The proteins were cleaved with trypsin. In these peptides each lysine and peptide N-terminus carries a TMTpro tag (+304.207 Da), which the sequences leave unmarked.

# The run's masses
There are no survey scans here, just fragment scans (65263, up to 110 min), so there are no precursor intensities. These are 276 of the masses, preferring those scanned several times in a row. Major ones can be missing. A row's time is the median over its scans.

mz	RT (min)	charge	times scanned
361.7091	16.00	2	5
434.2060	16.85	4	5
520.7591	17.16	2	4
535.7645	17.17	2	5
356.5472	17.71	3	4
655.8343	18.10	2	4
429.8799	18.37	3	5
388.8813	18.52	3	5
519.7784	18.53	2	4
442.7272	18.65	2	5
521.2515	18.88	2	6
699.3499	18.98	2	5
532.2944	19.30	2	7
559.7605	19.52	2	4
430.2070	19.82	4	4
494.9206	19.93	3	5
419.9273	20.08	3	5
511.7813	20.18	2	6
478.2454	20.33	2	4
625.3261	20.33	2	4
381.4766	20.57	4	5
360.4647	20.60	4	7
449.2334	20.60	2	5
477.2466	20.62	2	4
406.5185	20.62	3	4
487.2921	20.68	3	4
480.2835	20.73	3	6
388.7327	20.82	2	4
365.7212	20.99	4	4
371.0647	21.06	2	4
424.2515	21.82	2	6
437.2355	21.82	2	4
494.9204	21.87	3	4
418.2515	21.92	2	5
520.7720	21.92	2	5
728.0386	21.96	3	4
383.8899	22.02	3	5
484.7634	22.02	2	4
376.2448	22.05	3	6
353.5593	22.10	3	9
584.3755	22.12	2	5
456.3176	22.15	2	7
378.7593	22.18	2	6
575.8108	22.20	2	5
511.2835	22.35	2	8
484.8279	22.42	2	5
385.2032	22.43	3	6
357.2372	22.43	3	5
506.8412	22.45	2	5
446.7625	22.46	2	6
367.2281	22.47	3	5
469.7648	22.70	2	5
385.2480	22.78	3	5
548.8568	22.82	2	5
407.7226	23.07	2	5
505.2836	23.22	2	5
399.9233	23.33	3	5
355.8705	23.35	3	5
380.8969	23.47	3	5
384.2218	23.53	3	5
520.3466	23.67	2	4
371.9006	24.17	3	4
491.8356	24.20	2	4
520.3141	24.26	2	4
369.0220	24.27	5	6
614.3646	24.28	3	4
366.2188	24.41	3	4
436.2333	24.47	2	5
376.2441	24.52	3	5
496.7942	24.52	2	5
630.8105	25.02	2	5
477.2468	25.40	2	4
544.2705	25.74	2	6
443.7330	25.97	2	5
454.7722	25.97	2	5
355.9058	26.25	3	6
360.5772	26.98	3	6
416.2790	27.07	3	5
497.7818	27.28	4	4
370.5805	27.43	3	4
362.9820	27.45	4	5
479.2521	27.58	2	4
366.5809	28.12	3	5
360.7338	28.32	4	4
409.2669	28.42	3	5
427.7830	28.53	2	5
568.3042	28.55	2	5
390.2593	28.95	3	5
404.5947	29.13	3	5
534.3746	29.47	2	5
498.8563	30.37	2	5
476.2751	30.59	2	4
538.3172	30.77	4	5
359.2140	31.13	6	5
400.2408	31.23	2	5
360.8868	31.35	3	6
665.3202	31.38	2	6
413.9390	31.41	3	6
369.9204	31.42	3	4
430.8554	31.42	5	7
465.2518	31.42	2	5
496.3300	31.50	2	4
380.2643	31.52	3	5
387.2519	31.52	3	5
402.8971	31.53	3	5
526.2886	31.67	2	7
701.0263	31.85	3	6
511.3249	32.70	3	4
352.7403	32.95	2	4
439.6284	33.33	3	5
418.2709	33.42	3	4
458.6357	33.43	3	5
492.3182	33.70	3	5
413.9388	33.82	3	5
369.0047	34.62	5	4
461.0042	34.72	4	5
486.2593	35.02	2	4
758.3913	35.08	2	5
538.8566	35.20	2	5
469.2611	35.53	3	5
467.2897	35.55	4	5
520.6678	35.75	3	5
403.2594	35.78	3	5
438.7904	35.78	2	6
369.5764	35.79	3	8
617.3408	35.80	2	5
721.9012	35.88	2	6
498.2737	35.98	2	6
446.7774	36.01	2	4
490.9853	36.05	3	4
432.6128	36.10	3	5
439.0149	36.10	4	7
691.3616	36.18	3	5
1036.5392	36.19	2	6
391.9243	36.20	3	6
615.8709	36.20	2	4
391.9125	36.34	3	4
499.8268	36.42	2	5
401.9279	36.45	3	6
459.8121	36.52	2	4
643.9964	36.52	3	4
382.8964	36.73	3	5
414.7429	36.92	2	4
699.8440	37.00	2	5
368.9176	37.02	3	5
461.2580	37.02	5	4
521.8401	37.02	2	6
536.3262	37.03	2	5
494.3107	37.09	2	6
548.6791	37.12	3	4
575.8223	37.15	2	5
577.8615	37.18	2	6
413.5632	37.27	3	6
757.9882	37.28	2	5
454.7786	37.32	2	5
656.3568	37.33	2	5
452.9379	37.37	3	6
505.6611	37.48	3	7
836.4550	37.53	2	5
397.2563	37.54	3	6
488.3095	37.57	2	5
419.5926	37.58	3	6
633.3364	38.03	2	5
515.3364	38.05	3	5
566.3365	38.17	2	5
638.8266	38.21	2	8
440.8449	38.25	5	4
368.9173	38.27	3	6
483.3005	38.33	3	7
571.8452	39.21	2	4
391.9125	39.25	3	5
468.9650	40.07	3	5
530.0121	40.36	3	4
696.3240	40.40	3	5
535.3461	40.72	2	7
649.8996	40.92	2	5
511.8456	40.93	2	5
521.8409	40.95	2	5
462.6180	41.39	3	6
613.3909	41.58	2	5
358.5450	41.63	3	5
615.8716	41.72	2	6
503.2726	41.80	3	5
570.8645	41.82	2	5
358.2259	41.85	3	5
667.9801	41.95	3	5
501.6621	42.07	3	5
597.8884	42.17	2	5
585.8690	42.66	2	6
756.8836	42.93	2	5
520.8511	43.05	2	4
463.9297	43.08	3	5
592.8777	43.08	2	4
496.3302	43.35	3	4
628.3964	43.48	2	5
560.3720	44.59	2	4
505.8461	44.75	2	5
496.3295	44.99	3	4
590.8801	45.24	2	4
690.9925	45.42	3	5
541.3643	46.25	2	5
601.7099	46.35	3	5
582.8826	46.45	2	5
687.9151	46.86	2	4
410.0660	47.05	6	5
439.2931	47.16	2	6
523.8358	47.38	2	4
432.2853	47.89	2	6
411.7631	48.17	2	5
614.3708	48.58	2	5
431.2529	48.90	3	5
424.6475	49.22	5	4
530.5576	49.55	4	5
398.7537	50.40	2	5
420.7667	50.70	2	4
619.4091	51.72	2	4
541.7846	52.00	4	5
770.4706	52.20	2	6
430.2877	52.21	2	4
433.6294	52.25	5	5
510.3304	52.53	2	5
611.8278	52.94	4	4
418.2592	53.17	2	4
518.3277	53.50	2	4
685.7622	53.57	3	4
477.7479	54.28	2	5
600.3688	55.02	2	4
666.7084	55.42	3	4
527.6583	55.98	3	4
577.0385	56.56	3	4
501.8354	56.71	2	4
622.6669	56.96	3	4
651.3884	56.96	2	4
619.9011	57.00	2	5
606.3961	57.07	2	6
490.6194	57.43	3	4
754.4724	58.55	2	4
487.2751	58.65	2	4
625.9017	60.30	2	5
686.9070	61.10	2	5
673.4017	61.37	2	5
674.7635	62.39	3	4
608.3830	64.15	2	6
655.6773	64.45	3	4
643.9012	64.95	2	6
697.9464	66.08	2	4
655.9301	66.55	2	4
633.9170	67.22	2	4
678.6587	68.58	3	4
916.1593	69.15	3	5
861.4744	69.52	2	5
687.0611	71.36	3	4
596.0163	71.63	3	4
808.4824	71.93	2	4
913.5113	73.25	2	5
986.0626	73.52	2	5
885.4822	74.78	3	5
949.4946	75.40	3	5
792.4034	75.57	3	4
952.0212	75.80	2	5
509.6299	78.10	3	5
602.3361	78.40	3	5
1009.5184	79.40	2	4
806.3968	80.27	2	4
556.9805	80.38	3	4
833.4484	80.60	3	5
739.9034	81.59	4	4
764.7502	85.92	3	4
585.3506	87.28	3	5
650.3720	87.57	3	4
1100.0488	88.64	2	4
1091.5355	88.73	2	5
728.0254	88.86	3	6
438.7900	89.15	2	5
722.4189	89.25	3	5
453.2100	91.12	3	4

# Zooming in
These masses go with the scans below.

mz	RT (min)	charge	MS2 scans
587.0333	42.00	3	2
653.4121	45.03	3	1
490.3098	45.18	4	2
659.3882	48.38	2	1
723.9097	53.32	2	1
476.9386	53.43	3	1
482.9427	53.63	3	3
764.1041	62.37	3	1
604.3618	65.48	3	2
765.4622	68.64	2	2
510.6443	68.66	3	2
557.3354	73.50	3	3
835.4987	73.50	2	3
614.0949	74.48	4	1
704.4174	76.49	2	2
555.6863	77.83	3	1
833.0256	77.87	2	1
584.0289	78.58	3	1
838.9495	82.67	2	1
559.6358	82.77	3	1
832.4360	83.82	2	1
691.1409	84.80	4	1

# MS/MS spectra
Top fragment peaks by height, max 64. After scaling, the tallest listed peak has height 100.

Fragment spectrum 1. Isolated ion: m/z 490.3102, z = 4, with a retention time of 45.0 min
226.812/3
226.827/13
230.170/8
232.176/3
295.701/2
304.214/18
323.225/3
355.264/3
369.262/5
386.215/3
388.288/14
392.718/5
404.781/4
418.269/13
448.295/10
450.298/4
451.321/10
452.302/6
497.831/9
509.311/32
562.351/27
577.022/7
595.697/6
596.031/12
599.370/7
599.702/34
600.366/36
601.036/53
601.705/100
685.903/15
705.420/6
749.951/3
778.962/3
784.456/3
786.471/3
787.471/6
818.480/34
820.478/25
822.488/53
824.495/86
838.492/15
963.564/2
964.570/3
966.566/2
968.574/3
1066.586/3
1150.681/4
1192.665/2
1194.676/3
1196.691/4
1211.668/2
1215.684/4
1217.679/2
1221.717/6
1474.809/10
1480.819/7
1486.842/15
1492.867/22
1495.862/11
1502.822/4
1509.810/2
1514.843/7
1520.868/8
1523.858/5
Interpreted peaks:
  451.32 y1
  304.21 y2^2
  418.27 y4^2
  964.57 y5
  1150.68 y7
  1221.72 y8
  369.26 b1^2
  404.78 b2^2
  448.30 b3^2
  497.83 b4^2
  562.35 b5^2
  295.70 y2-17^2
  705.42 y3-17
Ranked matches:
#1 KASVEIDRK (very likely, 90%)

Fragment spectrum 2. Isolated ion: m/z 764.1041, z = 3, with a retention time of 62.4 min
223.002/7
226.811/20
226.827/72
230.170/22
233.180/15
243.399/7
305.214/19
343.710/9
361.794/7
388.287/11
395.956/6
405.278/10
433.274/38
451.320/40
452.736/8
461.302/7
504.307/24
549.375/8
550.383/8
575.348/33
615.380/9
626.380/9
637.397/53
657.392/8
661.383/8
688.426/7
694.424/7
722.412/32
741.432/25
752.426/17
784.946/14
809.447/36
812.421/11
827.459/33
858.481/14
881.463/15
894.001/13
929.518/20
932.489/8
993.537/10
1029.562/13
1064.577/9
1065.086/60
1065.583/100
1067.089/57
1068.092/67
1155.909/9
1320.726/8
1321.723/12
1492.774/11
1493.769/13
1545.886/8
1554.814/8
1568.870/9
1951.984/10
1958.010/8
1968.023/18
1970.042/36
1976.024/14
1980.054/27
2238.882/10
Interpreted peaks:
  451.32 y1
  637.40 y2
  752.43 y3
  881.46 y4
  657.39 y5^2
  741.43 y7^2
  1568.87 y8
  784.95 y8^2
  858.48 y9^2
  894.00 y10^2
  929.52 y11^2
  433.27 b1
  504.31 b2
  575.35 b3
  722.41 b4
  809.45 b5
  827.46 b10^2
  405.28 a1
  688.43 internal SPAK
  305.21 whole tag
Ranked matches:
#1 QAAFSPAKEDWK (near certain, 99%)

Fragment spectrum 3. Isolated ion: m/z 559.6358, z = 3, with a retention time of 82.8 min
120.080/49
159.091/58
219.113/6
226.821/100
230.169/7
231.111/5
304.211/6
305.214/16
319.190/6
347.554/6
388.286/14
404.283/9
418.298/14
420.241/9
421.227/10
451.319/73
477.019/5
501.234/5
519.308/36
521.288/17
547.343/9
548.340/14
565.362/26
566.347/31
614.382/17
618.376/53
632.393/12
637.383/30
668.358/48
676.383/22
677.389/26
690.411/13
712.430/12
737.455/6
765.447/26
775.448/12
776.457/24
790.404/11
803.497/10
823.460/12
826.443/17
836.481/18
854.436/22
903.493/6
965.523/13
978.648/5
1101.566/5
Interpreted peaks:
  451.32 y1
  566.35 y2
  637.38 y3
  823.46 y4
  420.24 b1
  521.29 b2
  668.36 b3
  854.44 b4
  548.34 y2-18
  826.44 a4
  120.08 imm. F
  159.09 imm. W
  305.21 whole tag
Ranked matches:
#1 DTFWWADK (near certain, 99%)
Apparently also in the isolation window: VDVFAEFNK, 3+, precursor 559.66. Ions: b2 519.31, y2 565.36, b3 618.38, y3 712.43, b4 765.45, b5 836.48, b6 965.52

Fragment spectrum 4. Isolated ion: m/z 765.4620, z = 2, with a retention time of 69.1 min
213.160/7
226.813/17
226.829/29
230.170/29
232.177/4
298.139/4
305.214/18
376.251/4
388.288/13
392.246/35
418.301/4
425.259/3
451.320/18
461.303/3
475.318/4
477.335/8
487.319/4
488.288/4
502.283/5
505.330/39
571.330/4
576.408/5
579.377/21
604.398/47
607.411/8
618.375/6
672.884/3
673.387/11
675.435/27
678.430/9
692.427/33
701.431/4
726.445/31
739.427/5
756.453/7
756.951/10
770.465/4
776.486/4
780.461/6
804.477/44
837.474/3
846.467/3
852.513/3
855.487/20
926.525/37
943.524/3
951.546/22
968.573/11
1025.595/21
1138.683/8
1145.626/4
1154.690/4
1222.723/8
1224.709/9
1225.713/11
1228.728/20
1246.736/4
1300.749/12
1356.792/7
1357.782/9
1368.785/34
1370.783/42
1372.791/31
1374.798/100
Interpreted peaks:
  579.38 y2
  726.45 y3
  855.49 y4
  926.53 y5
  1025.60 y6
  1138.68 y7
  392.25 b1
  505.33 b2
  604.40 b3
  675.44 b4
  804.48 b5
  951.55 b6
  692.43 b7^2
  837.47 y4-18
  487.32 b2-18
  477.34 a2
  576.41 a3
  776.49 a5
  756.45 p-18^2
  756.95 p-17^2
  213.16 internal IV
  780.46 internal AEFK
  305.21 whole tag
Ranked matches:
#1 SIVAEFKQ (near certain, 99%)

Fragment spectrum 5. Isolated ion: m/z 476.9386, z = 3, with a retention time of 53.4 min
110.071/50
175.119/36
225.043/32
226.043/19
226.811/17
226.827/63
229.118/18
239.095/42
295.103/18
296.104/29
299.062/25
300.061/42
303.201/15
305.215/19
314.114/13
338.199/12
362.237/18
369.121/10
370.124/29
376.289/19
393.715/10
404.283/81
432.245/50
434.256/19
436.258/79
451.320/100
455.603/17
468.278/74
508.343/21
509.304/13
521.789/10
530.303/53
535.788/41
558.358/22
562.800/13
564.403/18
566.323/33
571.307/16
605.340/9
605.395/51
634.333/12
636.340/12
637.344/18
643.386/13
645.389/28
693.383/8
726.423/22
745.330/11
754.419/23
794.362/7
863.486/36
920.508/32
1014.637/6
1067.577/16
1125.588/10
Interpreted peaks:
  175.12 y1
  530.30 y5
  643.39 y6
  726.42 y7
  863.49 y8
  432.25 y8^2
  920.51 y9
  1067.58 y10
  362.24 b1
  509.30 b2
  566.32 b3
  393.72 b5^2
  535.79 b8^2
  571.31 b9^2
  562.80 b9-17^2
  110.07 imm. H
  305.22 whole tag
Ranked matches:
#1 GFGHT(-h2o)LGNALR (very likely, 90%)

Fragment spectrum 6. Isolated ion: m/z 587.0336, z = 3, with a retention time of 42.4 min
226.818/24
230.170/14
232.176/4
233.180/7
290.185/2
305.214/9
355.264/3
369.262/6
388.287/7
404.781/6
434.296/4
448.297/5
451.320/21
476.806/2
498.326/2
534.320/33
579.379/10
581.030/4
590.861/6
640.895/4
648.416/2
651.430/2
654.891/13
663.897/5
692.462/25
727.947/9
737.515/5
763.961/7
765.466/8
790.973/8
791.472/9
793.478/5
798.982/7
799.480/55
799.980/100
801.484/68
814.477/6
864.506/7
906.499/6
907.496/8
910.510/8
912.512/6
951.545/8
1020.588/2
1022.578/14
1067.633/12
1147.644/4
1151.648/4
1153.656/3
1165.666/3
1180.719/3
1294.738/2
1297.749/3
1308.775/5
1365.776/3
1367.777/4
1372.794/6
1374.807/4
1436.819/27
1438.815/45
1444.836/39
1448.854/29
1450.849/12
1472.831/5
Interpreted peaks:
  451.32 y1
  579.38 y2
  692.46 y3
  864.51 y5
  951.55 y6
  1022.58 y7
  737.52 b1
  369.26 b1^2
  404.78 b2^2
  448.30 b3^2
  476.81 b4^2
  1067.63 b5
  534.32 b5^2
  1180.72 b6
  590.86 b6^2
  1308.78 b7
  654.89 b7^2
  434.30 y1-17
  581.03 p-18^3
  305.21 whole tag
Ranked matches:
#1 KASGDLQK (near certain, 99%)

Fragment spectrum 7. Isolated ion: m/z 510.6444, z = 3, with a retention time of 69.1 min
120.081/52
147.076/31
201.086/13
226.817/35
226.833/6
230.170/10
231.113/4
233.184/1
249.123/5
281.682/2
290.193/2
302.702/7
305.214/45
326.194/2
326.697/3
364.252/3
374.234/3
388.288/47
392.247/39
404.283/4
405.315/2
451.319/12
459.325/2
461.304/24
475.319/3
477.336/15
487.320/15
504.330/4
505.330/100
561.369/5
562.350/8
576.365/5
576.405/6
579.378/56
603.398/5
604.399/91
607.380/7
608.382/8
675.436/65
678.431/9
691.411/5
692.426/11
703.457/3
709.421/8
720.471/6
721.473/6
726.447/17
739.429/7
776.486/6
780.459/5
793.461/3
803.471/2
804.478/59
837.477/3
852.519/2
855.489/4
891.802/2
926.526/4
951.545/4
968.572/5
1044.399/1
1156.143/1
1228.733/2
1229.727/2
Same neutral mass as scan 4, at another charge and at about the same time. Recurring here: that scan's b4, b5, b6, b7^2, y2, y3, y4 and y5.
Interpreted peaks:
  147.08 y1
  579.38 y2
  290.19 y2^2
  726.45 y3
  855.49 y4
  926.53 y5
  392.25 b1
  505.33 b2
  604.40 b3
  675.44 b4
  804.48 b5
  951.55 b6
  692.43 b7^2
  561.37 y2-18
  562.35 y2-17
  281.68 y2-17^2
  709.42 y3-17
  837.48 y4-18
  487.32 b2-18
  364.25 a1
  477.34 a2
  576.41 a3
  776.49 a5
  201.09 internal AE
  780.46 internal AEFK
  120.08 imm. F
  305.21 whole tag
Ranked matches:
#1 SIVAEFKQ (near certain, 99%)

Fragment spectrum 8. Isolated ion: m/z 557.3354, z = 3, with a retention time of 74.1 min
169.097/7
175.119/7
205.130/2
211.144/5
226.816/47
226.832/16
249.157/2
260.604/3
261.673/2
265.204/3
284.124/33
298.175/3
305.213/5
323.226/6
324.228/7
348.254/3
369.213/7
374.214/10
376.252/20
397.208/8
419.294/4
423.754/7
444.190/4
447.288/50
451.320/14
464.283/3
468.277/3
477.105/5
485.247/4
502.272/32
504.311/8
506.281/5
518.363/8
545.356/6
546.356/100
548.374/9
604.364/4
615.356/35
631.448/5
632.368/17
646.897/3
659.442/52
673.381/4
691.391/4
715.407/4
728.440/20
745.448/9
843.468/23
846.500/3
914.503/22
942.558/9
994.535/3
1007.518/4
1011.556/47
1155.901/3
Interpreted peaks:
  175.12 y1
  374.21 y3
  502.27 y4
  615.36 y5
  728.44 y6
  843.47 y7
  914.50 y8
  1011.56 y9
  506.28 y9^2
  376.25 b1
  447.29 b2
  546.36 b3
  659.44 b4
  942.56 b7
  485.25 y4-17
  994.54 y9-17
  348.25 a1
  419.29 a2
  518.36 a3
  631.45 a4
  169.10 internal PA
  211.14 internal LP
  284.12 internal PAN(deam)
  397.21 internal LPAN(deam)
  305.21 whole tag
Ranked matches:
#1 AAVLPAN(deam)LIQAQR (near certain, 99%)

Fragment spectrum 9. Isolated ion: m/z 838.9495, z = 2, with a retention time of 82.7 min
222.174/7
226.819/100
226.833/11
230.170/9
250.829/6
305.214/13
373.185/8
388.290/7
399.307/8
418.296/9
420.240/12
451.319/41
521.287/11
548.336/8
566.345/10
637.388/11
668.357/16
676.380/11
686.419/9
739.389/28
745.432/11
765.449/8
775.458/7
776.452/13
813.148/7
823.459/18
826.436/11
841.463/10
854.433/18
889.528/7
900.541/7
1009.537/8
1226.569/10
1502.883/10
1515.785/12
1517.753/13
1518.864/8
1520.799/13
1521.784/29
The same neutral mass as scan 3, in a different charge state and at about the same time. Recurring here: scan 3's b1, b2, b3, b4, y1, y2 and y4.
Interpreted peaks:
  451.32 y1
  566.35 y2
  823.46 y4
  1009.54 y5
  420.24 b1
  521.29 b2
  668.36 b3
  854.43 b4
  1226.57 b7
  548.34 y2-18
  826.44 a4
  305.21 whole tag
Ranked matches:
#1 DTFWWADK (near certain, 99%)

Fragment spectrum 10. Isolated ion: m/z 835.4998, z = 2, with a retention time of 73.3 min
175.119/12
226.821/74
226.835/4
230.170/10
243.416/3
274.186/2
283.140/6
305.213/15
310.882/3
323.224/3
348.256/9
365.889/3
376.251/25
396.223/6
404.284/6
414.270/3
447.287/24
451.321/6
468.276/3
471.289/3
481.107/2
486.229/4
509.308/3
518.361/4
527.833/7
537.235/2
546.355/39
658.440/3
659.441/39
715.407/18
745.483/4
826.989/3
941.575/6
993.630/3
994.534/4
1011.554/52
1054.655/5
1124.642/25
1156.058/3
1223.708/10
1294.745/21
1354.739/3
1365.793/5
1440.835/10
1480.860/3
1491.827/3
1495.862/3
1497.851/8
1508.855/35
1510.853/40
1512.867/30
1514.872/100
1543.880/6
Same neutral mass as scan 8, at another charge. A modification may sit on another residue here, which would move the fragments between the two sites. Recurring here: scan 8's b1, b2, b3, b4, y1 and y9.
Interpreted peaks:
  175.12 y1
  1011.55 y9
  1124.64 y10
  1223.71 y11
  1294.75 y12
  376.25 b1
  447.29 b2
  546.36 b3
  659.44 b4
  941.58 b7
  1054.66 b8
  486.23 y4-17
  994.53 y9-17
  348.26 a1
  518.36 a3
  826.99 p-17^2
  283.14 internal PAN
  396.22 internal LPAN
  509.31 internal PANLI
  305.21 whole tag
Ranked matches:
#1 AAVLPANLIQAQ(deam)R (likely, 80%)
#2 AAVLPANLIQ(deam)AQR (long shot, 15%)
The site of the modification is ambiguous.

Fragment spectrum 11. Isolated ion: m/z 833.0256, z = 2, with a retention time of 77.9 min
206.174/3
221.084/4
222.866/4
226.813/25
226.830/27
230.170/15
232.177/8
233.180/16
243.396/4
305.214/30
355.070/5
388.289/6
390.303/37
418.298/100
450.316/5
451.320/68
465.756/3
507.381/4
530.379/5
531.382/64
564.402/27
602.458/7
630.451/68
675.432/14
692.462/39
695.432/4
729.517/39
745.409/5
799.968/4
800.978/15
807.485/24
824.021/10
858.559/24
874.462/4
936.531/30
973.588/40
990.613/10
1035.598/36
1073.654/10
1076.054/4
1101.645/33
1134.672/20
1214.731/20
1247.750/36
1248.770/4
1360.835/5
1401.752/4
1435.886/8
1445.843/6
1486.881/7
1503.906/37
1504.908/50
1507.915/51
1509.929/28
Interpreted peaks:
  451.32 y1
  564.40 y2
  692.46 y3
  807.49 y4
  936.53 y5
  1035.60 y6
  1134.67 y7
  1247.75 y8
  418.30 b1
  531.38 b2
  630.45 b3
  729.52 b4
  858.56 b5
  973.59 b6
  1101.65 b7
  1214.73 b8
  675.43 y3-17
  390.30 a1
  602.46 a3
  1073.65 a7
  824.02 p-18^2
  305.21 whole tag
Ranked matches:
#1 ILVVEDQIK (near certain, 99%)

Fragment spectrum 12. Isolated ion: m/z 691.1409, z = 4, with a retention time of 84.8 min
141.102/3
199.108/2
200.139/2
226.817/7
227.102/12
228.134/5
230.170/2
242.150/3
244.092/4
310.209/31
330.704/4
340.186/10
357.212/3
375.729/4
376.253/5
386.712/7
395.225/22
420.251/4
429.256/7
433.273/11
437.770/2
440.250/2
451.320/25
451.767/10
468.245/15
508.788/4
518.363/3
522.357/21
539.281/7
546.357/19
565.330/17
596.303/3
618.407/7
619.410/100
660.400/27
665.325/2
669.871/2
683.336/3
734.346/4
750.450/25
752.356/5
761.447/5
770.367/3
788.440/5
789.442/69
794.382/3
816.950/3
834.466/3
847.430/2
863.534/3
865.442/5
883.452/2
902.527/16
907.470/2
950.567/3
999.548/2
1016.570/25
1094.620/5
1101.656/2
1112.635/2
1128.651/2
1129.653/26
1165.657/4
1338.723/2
Interpreted peaks:
  451.32 y1
  522.36 y2
  619.41 y3
  310.21 y3^2
  750.45 y4
  375.73 y4^2
  863.53 y5
  950.57 y6
  1094.62 y8
  1165.66 y9
  816.95 y13^2
  376.25 b1
  433.27 b2
  546.36 b3
  660.40 b4
  789.44 b5
  902.53 b6
  1016.57 b7
  1129.65 b8
  999.55 b7-17
  1112.64 b8-17
  1338.72 b10-17
  518.36 a3
  761.45 a5
  1101.66 a8
  199.11 internal PE-28
  200.14 internal LN-28
  227.10 internal PE
  228.13 internal LN
  242.15 internal LQ
  244.09 internal NE
  340.19 internal LPE
  468.25 internal PELQ
  539.28 internal PELQA
  596.30 internal PELQAG
Ranked matches:
#1 AGLNEINLPELQAGSSIMPAK (near certain, 99%)

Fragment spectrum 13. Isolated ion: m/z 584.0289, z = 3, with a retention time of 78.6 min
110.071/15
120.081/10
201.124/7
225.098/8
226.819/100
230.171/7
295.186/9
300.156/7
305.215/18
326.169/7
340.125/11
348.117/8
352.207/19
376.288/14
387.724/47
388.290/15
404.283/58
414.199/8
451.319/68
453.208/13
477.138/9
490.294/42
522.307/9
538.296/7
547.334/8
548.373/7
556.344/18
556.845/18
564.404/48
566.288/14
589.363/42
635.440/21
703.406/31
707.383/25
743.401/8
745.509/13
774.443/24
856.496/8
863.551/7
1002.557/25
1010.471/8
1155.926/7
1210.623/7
Interpreted peaks:
  451.32 y1
  564.40 y2
  635.44 y3
  863.55 y5
  490.29 b3
  589.36 b4
  703.41 b5
  774.44 b6
  1002.56 b8
  300.16 internal ALD
  414.20 internal NALD
  305.22 whole tag
Ranked matches:
#1 GGAVNALDLAIK (near certain, 99%)

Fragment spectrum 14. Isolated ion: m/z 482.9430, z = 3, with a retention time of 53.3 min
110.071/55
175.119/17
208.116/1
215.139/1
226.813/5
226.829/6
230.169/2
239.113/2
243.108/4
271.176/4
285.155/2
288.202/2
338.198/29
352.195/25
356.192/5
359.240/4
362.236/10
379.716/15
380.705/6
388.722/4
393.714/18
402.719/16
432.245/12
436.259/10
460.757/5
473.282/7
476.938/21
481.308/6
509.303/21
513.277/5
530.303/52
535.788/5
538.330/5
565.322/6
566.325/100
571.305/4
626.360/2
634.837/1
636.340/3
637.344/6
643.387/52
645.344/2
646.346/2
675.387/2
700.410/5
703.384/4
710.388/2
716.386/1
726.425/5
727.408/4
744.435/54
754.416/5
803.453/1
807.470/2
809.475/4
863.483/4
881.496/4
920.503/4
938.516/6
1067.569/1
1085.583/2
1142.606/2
Compared with scan 5, the neutral mass is about 18.01 Da heavier. The peaks in common include that scan's b1, b2, b3, y1, y5 and y6. Moved by the same mass, divided by the ion's charge: scan 5's b5^2 to 402.72, y7 to 744.44, y8 to 881.50, y9 to 938.52, y10 to 1085.58.
Interpreted peaks:
  175.12 y1
  288.20 y2
  359.24 y3
  473.28 y4
  530.30 y5
  643.39 y6
  744.44 y7
  881.50 y8
  938.52 y9
  1085.58 y10
  362.24 b1
  509.30 b2
  566.33 b3
  703.38 b4
  352.20 b4^2
  402.72 b5^2
  271.18 y2-17
  513.28 y5-17
  626.36 y6-17
  726.43 y7-18
  727.41 y7-17
  863.48 y8-18
  432.25 y8-18^2
  920.50 y9-18
  460.76 y9-18^2
  1067.57 y10-18
  393.71 b5-18^2
  535.79 b8-18^2
  571.31 b9-18^2
  481.31 a2
  538.33 a3
  675.39 a4
  476.94 p-18^3
  215.14 internal TL
  239.11 internal HT
  243.11 internal GNA
  285.16 internal LGN
  356.19 internal LGNA
  110.07 imm. H
Ranked matches:
#1 GFGHTLGNALR (near certain, 99%)

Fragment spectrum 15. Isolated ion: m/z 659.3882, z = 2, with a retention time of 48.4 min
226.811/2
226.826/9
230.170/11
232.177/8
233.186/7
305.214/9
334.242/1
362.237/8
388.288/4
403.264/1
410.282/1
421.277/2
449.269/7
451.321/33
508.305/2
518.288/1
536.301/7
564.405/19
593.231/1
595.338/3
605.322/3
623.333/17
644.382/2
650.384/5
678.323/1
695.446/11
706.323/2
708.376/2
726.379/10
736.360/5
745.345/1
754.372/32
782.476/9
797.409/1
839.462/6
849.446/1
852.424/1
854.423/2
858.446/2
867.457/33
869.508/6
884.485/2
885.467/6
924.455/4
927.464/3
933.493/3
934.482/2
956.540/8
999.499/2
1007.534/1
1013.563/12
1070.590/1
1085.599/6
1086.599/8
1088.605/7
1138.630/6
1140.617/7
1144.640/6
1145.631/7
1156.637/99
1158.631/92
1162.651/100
Interpreted peaks:
  451.32 y1
  564.41 y2
  695.45 y3
  782.48 y4
  869.51 y5
  956.54 y6
  362.24 b1
  449.27 b2
  536.30 b3
  623.33 b4
  754.37 b5
  867.46 b6
  518.29 b3-18
  605.32 b4-18
  736.36 b5-18
  849.45 b6-18
  334.24 a1
  421.28 a2
  508.31 a3
  595.34 a4
  726.38 a5
  839.46 a6
  650.38 p-18^2
  305.21 whole tag
Ranked matches:
#1 GSSSMLK (near certain, 99%)

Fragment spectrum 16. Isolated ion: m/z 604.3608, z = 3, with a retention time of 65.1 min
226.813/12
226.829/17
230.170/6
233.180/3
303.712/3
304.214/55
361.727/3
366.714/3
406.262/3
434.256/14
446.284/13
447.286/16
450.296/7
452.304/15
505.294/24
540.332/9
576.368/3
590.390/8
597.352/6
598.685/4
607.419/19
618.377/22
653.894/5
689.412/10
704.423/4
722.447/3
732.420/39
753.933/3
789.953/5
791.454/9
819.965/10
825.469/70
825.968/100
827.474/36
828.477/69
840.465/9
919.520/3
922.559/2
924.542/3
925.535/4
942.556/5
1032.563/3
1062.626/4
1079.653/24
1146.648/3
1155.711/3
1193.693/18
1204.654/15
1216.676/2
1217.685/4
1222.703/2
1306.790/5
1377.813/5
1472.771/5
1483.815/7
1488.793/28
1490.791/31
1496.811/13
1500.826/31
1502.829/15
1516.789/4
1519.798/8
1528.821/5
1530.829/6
Interpreted peaks:
  607.42 y2
  304.21 y2^2
  722.45 y3
  361.73 y3^2
  1079.65 y6
  540.33 y6^2
  1193.69 y7
  597.35 y7^2
  1306.79 y8
  653.89 y8^2
  1377.81 y9
  689.41 y9^2
  434.26 b1
  505.29 b2
  618.38 b3
  732.42 b4
  942.56 b6
  1204.65 b8
  1062.63 y6-17
  924.54 b6-18
  925.54 b6-17
  406.26 a1
  704.42 a4
  598.69 p-17^3
Ranked matches:
#1 EAINPLFDKR (near certain, 99%)

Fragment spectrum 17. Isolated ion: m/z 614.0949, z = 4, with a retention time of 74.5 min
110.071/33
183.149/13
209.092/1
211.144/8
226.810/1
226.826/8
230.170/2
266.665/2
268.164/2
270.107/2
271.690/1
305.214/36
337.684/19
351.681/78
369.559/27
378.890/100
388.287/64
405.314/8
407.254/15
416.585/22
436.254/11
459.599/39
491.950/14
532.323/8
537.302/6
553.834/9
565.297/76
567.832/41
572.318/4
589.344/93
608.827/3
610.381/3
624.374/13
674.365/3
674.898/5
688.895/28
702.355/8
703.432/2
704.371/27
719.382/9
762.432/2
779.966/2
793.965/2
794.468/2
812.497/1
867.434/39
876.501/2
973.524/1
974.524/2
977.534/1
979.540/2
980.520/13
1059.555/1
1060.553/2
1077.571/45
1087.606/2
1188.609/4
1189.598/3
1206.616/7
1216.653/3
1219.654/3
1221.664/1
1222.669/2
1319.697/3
Interpreted peaks:
  532.32 y4
  266.67 y4^2
  589.34 y5
  704.37 y6
  867.43 y7
  980.52 y8
  1077.57 y9
  1206.62 y10
  1319.70 y11
  876.50 y12^2
  436.25 b1
  565.30 b2
  702.36 b3
  351.68 b3^2
  567.83 b4^2
  378.89 b4^3
  624.37 b5^2
  416.59 b5^3
  688.90 b6^2
  459.60 b6^3
  491.95 b7^3
  793.97 b8^2
  572.32 y5-17
  1059.56 y9-18
  1060.55 y9-17
  1188.61 y10-18
  537.30 a2
  674.37 a3
  183.15 internal PL-28
  211.14 internal PL
  268.16 internal GPL
  270.11 internal DGP
  812.50 internal EHKI
  110.07 imm. H
  305.21 whole tag
  794.47 b8^2 M+1
Ranked matches:
#1 MEHKIEPLYDGPLFR (near certain, 99%)

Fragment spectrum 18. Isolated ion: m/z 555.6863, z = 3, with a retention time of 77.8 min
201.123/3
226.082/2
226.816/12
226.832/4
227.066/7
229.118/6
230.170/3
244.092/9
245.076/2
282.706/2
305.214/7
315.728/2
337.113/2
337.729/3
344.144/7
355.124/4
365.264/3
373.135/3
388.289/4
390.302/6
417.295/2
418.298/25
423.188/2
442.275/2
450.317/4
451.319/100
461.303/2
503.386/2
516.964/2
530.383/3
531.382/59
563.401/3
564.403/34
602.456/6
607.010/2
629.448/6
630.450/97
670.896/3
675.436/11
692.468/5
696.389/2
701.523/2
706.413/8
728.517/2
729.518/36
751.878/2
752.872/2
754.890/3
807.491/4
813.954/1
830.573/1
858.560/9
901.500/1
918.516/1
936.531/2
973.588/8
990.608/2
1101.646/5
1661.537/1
Same neutral mass as scan 11, in a different charge state and at about the same time. Shared peaks include that scan's b5, b6, b7, y1, y2, y3, y4 and y5.
Interpreted peaks:
  451.32 y1
  564.40 y2
  282.71 y2^2
  692.47 y3
  807.49 y4
  936.53 y5
  418.30 b1
  531.38 b2
  630.45 b3
  729.52 b4
  858.56 b5
  973.59 b6
  1101.65 b7
  675.44 y3-17
  918.52 y5-18
  390.30 a1
  503.39 a2
  602.46 a3
  701.52 a4
  201.12 internal VE-28
  227.07 internal ED-18
  229.12 internal VE
  244.09 internal DQ
  245.08 internal ED
  344.14 internal VED
  355.12 internal EDQ-18
  373.14 internal EDQ
  305.21 whole tag
Ranked matches:
#1 ILVVEDQIK (near certain, 99%)

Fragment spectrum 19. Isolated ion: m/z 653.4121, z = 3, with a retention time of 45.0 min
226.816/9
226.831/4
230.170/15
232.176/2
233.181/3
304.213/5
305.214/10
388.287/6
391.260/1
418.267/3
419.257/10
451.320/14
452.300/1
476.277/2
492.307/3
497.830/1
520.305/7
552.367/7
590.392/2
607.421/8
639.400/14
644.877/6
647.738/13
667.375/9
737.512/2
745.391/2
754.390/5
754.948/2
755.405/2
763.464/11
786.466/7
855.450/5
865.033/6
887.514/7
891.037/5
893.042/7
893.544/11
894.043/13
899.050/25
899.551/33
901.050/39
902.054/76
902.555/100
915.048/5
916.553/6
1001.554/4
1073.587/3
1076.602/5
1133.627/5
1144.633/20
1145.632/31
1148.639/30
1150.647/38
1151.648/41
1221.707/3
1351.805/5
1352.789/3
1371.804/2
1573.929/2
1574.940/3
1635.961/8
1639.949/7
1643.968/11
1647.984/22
The same neutral mass as scan 1, in a different charge state and at about the same time. Shared peaks include that scan's b4^2, y1, y2^2, y4^2 and y8.
Interpreted peaks:
  451.32 y1
  607.42 y2
  304.21 y2^2
  418.27 y4^2
  1221.71 y8
  737.51 b1
  497.83 b4^2
  1351.81 b7
  590.39 y2-17
  647.74 p-17^3
  305.21 whole tag
Ranked matches:
#1 KASVEIDRK (very likely, 90%)

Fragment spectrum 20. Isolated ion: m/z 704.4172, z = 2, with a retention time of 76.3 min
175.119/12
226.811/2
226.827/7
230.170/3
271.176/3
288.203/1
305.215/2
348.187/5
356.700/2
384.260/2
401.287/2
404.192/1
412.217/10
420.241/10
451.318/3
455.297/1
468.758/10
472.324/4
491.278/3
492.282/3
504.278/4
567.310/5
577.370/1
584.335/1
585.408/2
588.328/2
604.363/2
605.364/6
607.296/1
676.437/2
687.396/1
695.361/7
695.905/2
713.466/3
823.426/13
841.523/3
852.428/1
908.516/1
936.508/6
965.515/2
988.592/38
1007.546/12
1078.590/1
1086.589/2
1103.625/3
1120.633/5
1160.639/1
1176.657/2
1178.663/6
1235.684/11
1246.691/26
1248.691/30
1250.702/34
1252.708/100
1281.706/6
Interpreted peaks:
  175.12 y1
  288.20 y2
  401.29 y3
  472.32 y4
  585.41 y5
  713.47 y6
  841.52 y7
  988.59 y8
  420.24 b1
  567.31 b2
  695.36 b3
  823.43 b4
  936.51 b5
  1007.55 b6
  1120.63 b7
  271.18 y2-17
  384.26 y3-17
  455.30 y4-17
  908.52 a5
  695.91 p-17^2
  404.19 internal FQQ
  305.22 whole tag
Ranked matches:
#1 DFQQLALIR (near certain, 99%)

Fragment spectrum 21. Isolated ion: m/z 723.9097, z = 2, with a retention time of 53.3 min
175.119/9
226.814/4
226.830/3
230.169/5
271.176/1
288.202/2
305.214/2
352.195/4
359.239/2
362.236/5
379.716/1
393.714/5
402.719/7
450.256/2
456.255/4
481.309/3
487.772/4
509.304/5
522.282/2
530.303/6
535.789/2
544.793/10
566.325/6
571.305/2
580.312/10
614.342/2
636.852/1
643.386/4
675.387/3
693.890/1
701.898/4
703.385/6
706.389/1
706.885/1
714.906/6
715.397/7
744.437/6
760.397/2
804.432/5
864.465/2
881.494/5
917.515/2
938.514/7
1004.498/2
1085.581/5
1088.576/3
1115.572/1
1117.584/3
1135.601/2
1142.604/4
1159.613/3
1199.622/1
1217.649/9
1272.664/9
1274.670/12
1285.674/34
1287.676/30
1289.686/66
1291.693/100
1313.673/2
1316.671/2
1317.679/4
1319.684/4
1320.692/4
The same neutral mass as scan 14, in a different charge state and at about the same time. The peaks in common include that scan's y2, y3, y5, y6, y7, y8, y9 and y10.
Interpreted peaks:
  175.12 y1
  288.20 y2
  359.24 y3
  530.30 y5
  643.39 y6
  744.44 y7
  881.49 y8
  938.51 y9
  1085.58 y10
  362.24 b1
  509.30 b2
  566.33 b3
  703.39 b4
  804.43 b5
  402.72 b5^2
  917.52 b6
  487.77 b7^2
  1088.58 b8
  544.79 b8^2
  1159.61 b9
  580.31 b9^2
  636.85 b10^2
  271.18 y2-17
  456.26 y4-17
  864.47 y8-17
  393.71 b5-18^2
  450.26 b6-18^2
  535.79 b8-18^2
  571.31 b9-18^2
  481.31 a2
  675.39 a4
  714.91 p-18^2
  715.40 p-17^2
  352.20 internal HTL
  305.21 whole tag
Ranked matches:
#1 GFGHTLGNALR (near certain, 99%)

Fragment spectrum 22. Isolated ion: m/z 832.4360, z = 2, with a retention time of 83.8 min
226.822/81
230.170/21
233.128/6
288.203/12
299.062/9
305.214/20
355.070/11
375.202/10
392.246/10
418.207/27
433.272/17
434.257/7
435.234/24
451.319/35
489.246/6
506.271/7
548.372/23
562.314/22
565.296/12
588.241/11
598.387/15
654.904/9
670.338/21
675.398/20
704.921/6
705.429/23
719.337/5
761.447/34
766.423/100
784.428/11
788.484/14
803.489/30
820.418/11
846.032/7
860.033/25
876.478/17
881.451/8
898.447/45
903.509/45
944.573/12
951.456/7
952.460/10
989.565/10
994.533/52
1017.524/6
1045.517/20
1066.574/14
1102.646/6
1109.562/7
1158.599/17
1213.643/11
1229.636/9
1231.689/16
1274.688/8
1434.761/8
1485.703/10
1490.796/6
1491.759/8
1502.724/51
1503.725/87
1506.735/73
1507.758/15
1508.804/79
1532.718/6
Interpreted peaks:
  435.23 y3
  506.27 y4
  766.42 y6
  881.45 y7
  994.53 y8
  1109.56 y9
  392.25 b1
  670.34 b3
  898.45 b5
  1045.52 b6
  1158.60 b7
  1229.64 b8
  418.21 y3-17
  489.25 y4-17
  375.20 y6-17^2
  1017.52 a6
  305.21 whole tag
Ranked matches:
#1 SYDLDFLAPYR (near certain, 99%)

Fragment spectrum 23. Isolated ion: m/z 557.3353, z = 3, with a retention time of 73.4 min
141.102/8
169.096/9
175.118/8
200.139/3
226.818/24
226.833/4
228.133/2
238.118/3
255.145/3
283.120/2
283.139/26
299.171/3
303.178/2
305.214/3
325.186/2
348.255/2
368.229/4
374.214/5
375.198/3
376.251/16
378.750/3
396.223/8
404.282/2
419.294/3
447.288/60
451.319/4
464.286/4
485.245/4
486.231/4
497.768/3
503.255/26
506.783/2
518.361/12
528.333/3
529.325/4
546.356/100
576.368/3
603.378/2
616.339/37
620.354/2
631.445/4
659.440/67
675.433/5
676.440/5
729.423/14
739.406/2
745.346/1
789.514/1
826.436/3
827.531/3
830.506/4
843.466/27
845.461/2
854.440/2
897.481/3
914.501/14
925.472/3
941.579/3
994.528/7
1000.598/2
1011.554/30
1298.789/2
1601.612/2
The same precursor as scan 8. A modification may sit on another residue here, which would move the fragments between the two sites. The peaks in common include scan 8's b2, b3, b4, y1, y3, y7, y8 and y9.
Interpreted peaks:
  175.12 y1
  303.18 y2
  374.21 y3
  503.26 y4
  616.34 y5
  729.42 y6
  843.47 y7
  914.50 y8
  1011.55 y9
  376.25 b1
  447.29 b2
  546.36 b3
  659.44 b4
  827.53 b6
  941.58 b7
  485.25 y4-18
  486.23 y4-17
  826.44 y7-17
  897.48 y8-17
  994.53 y9-17
  497.77 y9-17^2
  348.26 a1
  419.29 a2
  518.36 a3
  631.45 a4
  141.10 internal PA-28
  169.10 internal PA
  200.14 internal NL-28
  228.13 internal NL
  283.14 internal PAN
  299.17 internal ANL
  396.22 internal LPAN
  305.21 whole tag
Ranked matches:
#1 AAVLPANLIQ(deam)AQR (very likely, 90%)
#2 AAVLPANLIQAQ(deam)R (long shot, 5%)
The site of the modification is ambiguous.

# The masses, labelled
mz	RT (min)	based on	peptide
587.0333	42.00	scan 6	KASGDLQK
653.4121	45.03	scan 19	KASVEIDRK
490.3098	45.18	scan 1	KASVEIDRK
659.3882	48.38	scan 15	GSSSMLK
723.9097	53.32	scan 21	GFGHTLGNALR
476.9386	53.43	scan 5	GFGHT(-h2o)LGNALR
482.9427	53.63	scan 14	GFGHTLGNALR
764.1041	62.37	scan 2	QAAFSPAKEDWK
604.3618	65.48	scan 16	EAINPLFDKR
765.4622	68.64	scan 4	SIVAEFKQ
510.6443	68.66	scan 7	SIVAEFKQ
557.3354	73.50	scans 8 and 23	AAVLPAN(deam)LIQAQR
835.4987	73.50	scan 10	AAVLPANLIQAQ(deam)R (site uncertain)
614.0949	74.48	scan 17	MEHKIEPLYDGPLFR
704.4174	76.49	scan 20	DFQQLALIR
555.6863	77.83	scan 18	ILVVEDQIK
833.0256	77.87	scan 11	ILVVEDQIK
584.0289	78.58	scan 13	GGAVNALDLAIK
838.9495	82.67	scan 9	DTFWWADK
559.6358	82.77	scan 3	DTFWWADK
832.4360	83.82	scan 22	SYDLDFLAPYR
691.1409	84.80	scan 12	AGLNEINLPELQAGSSIMPAK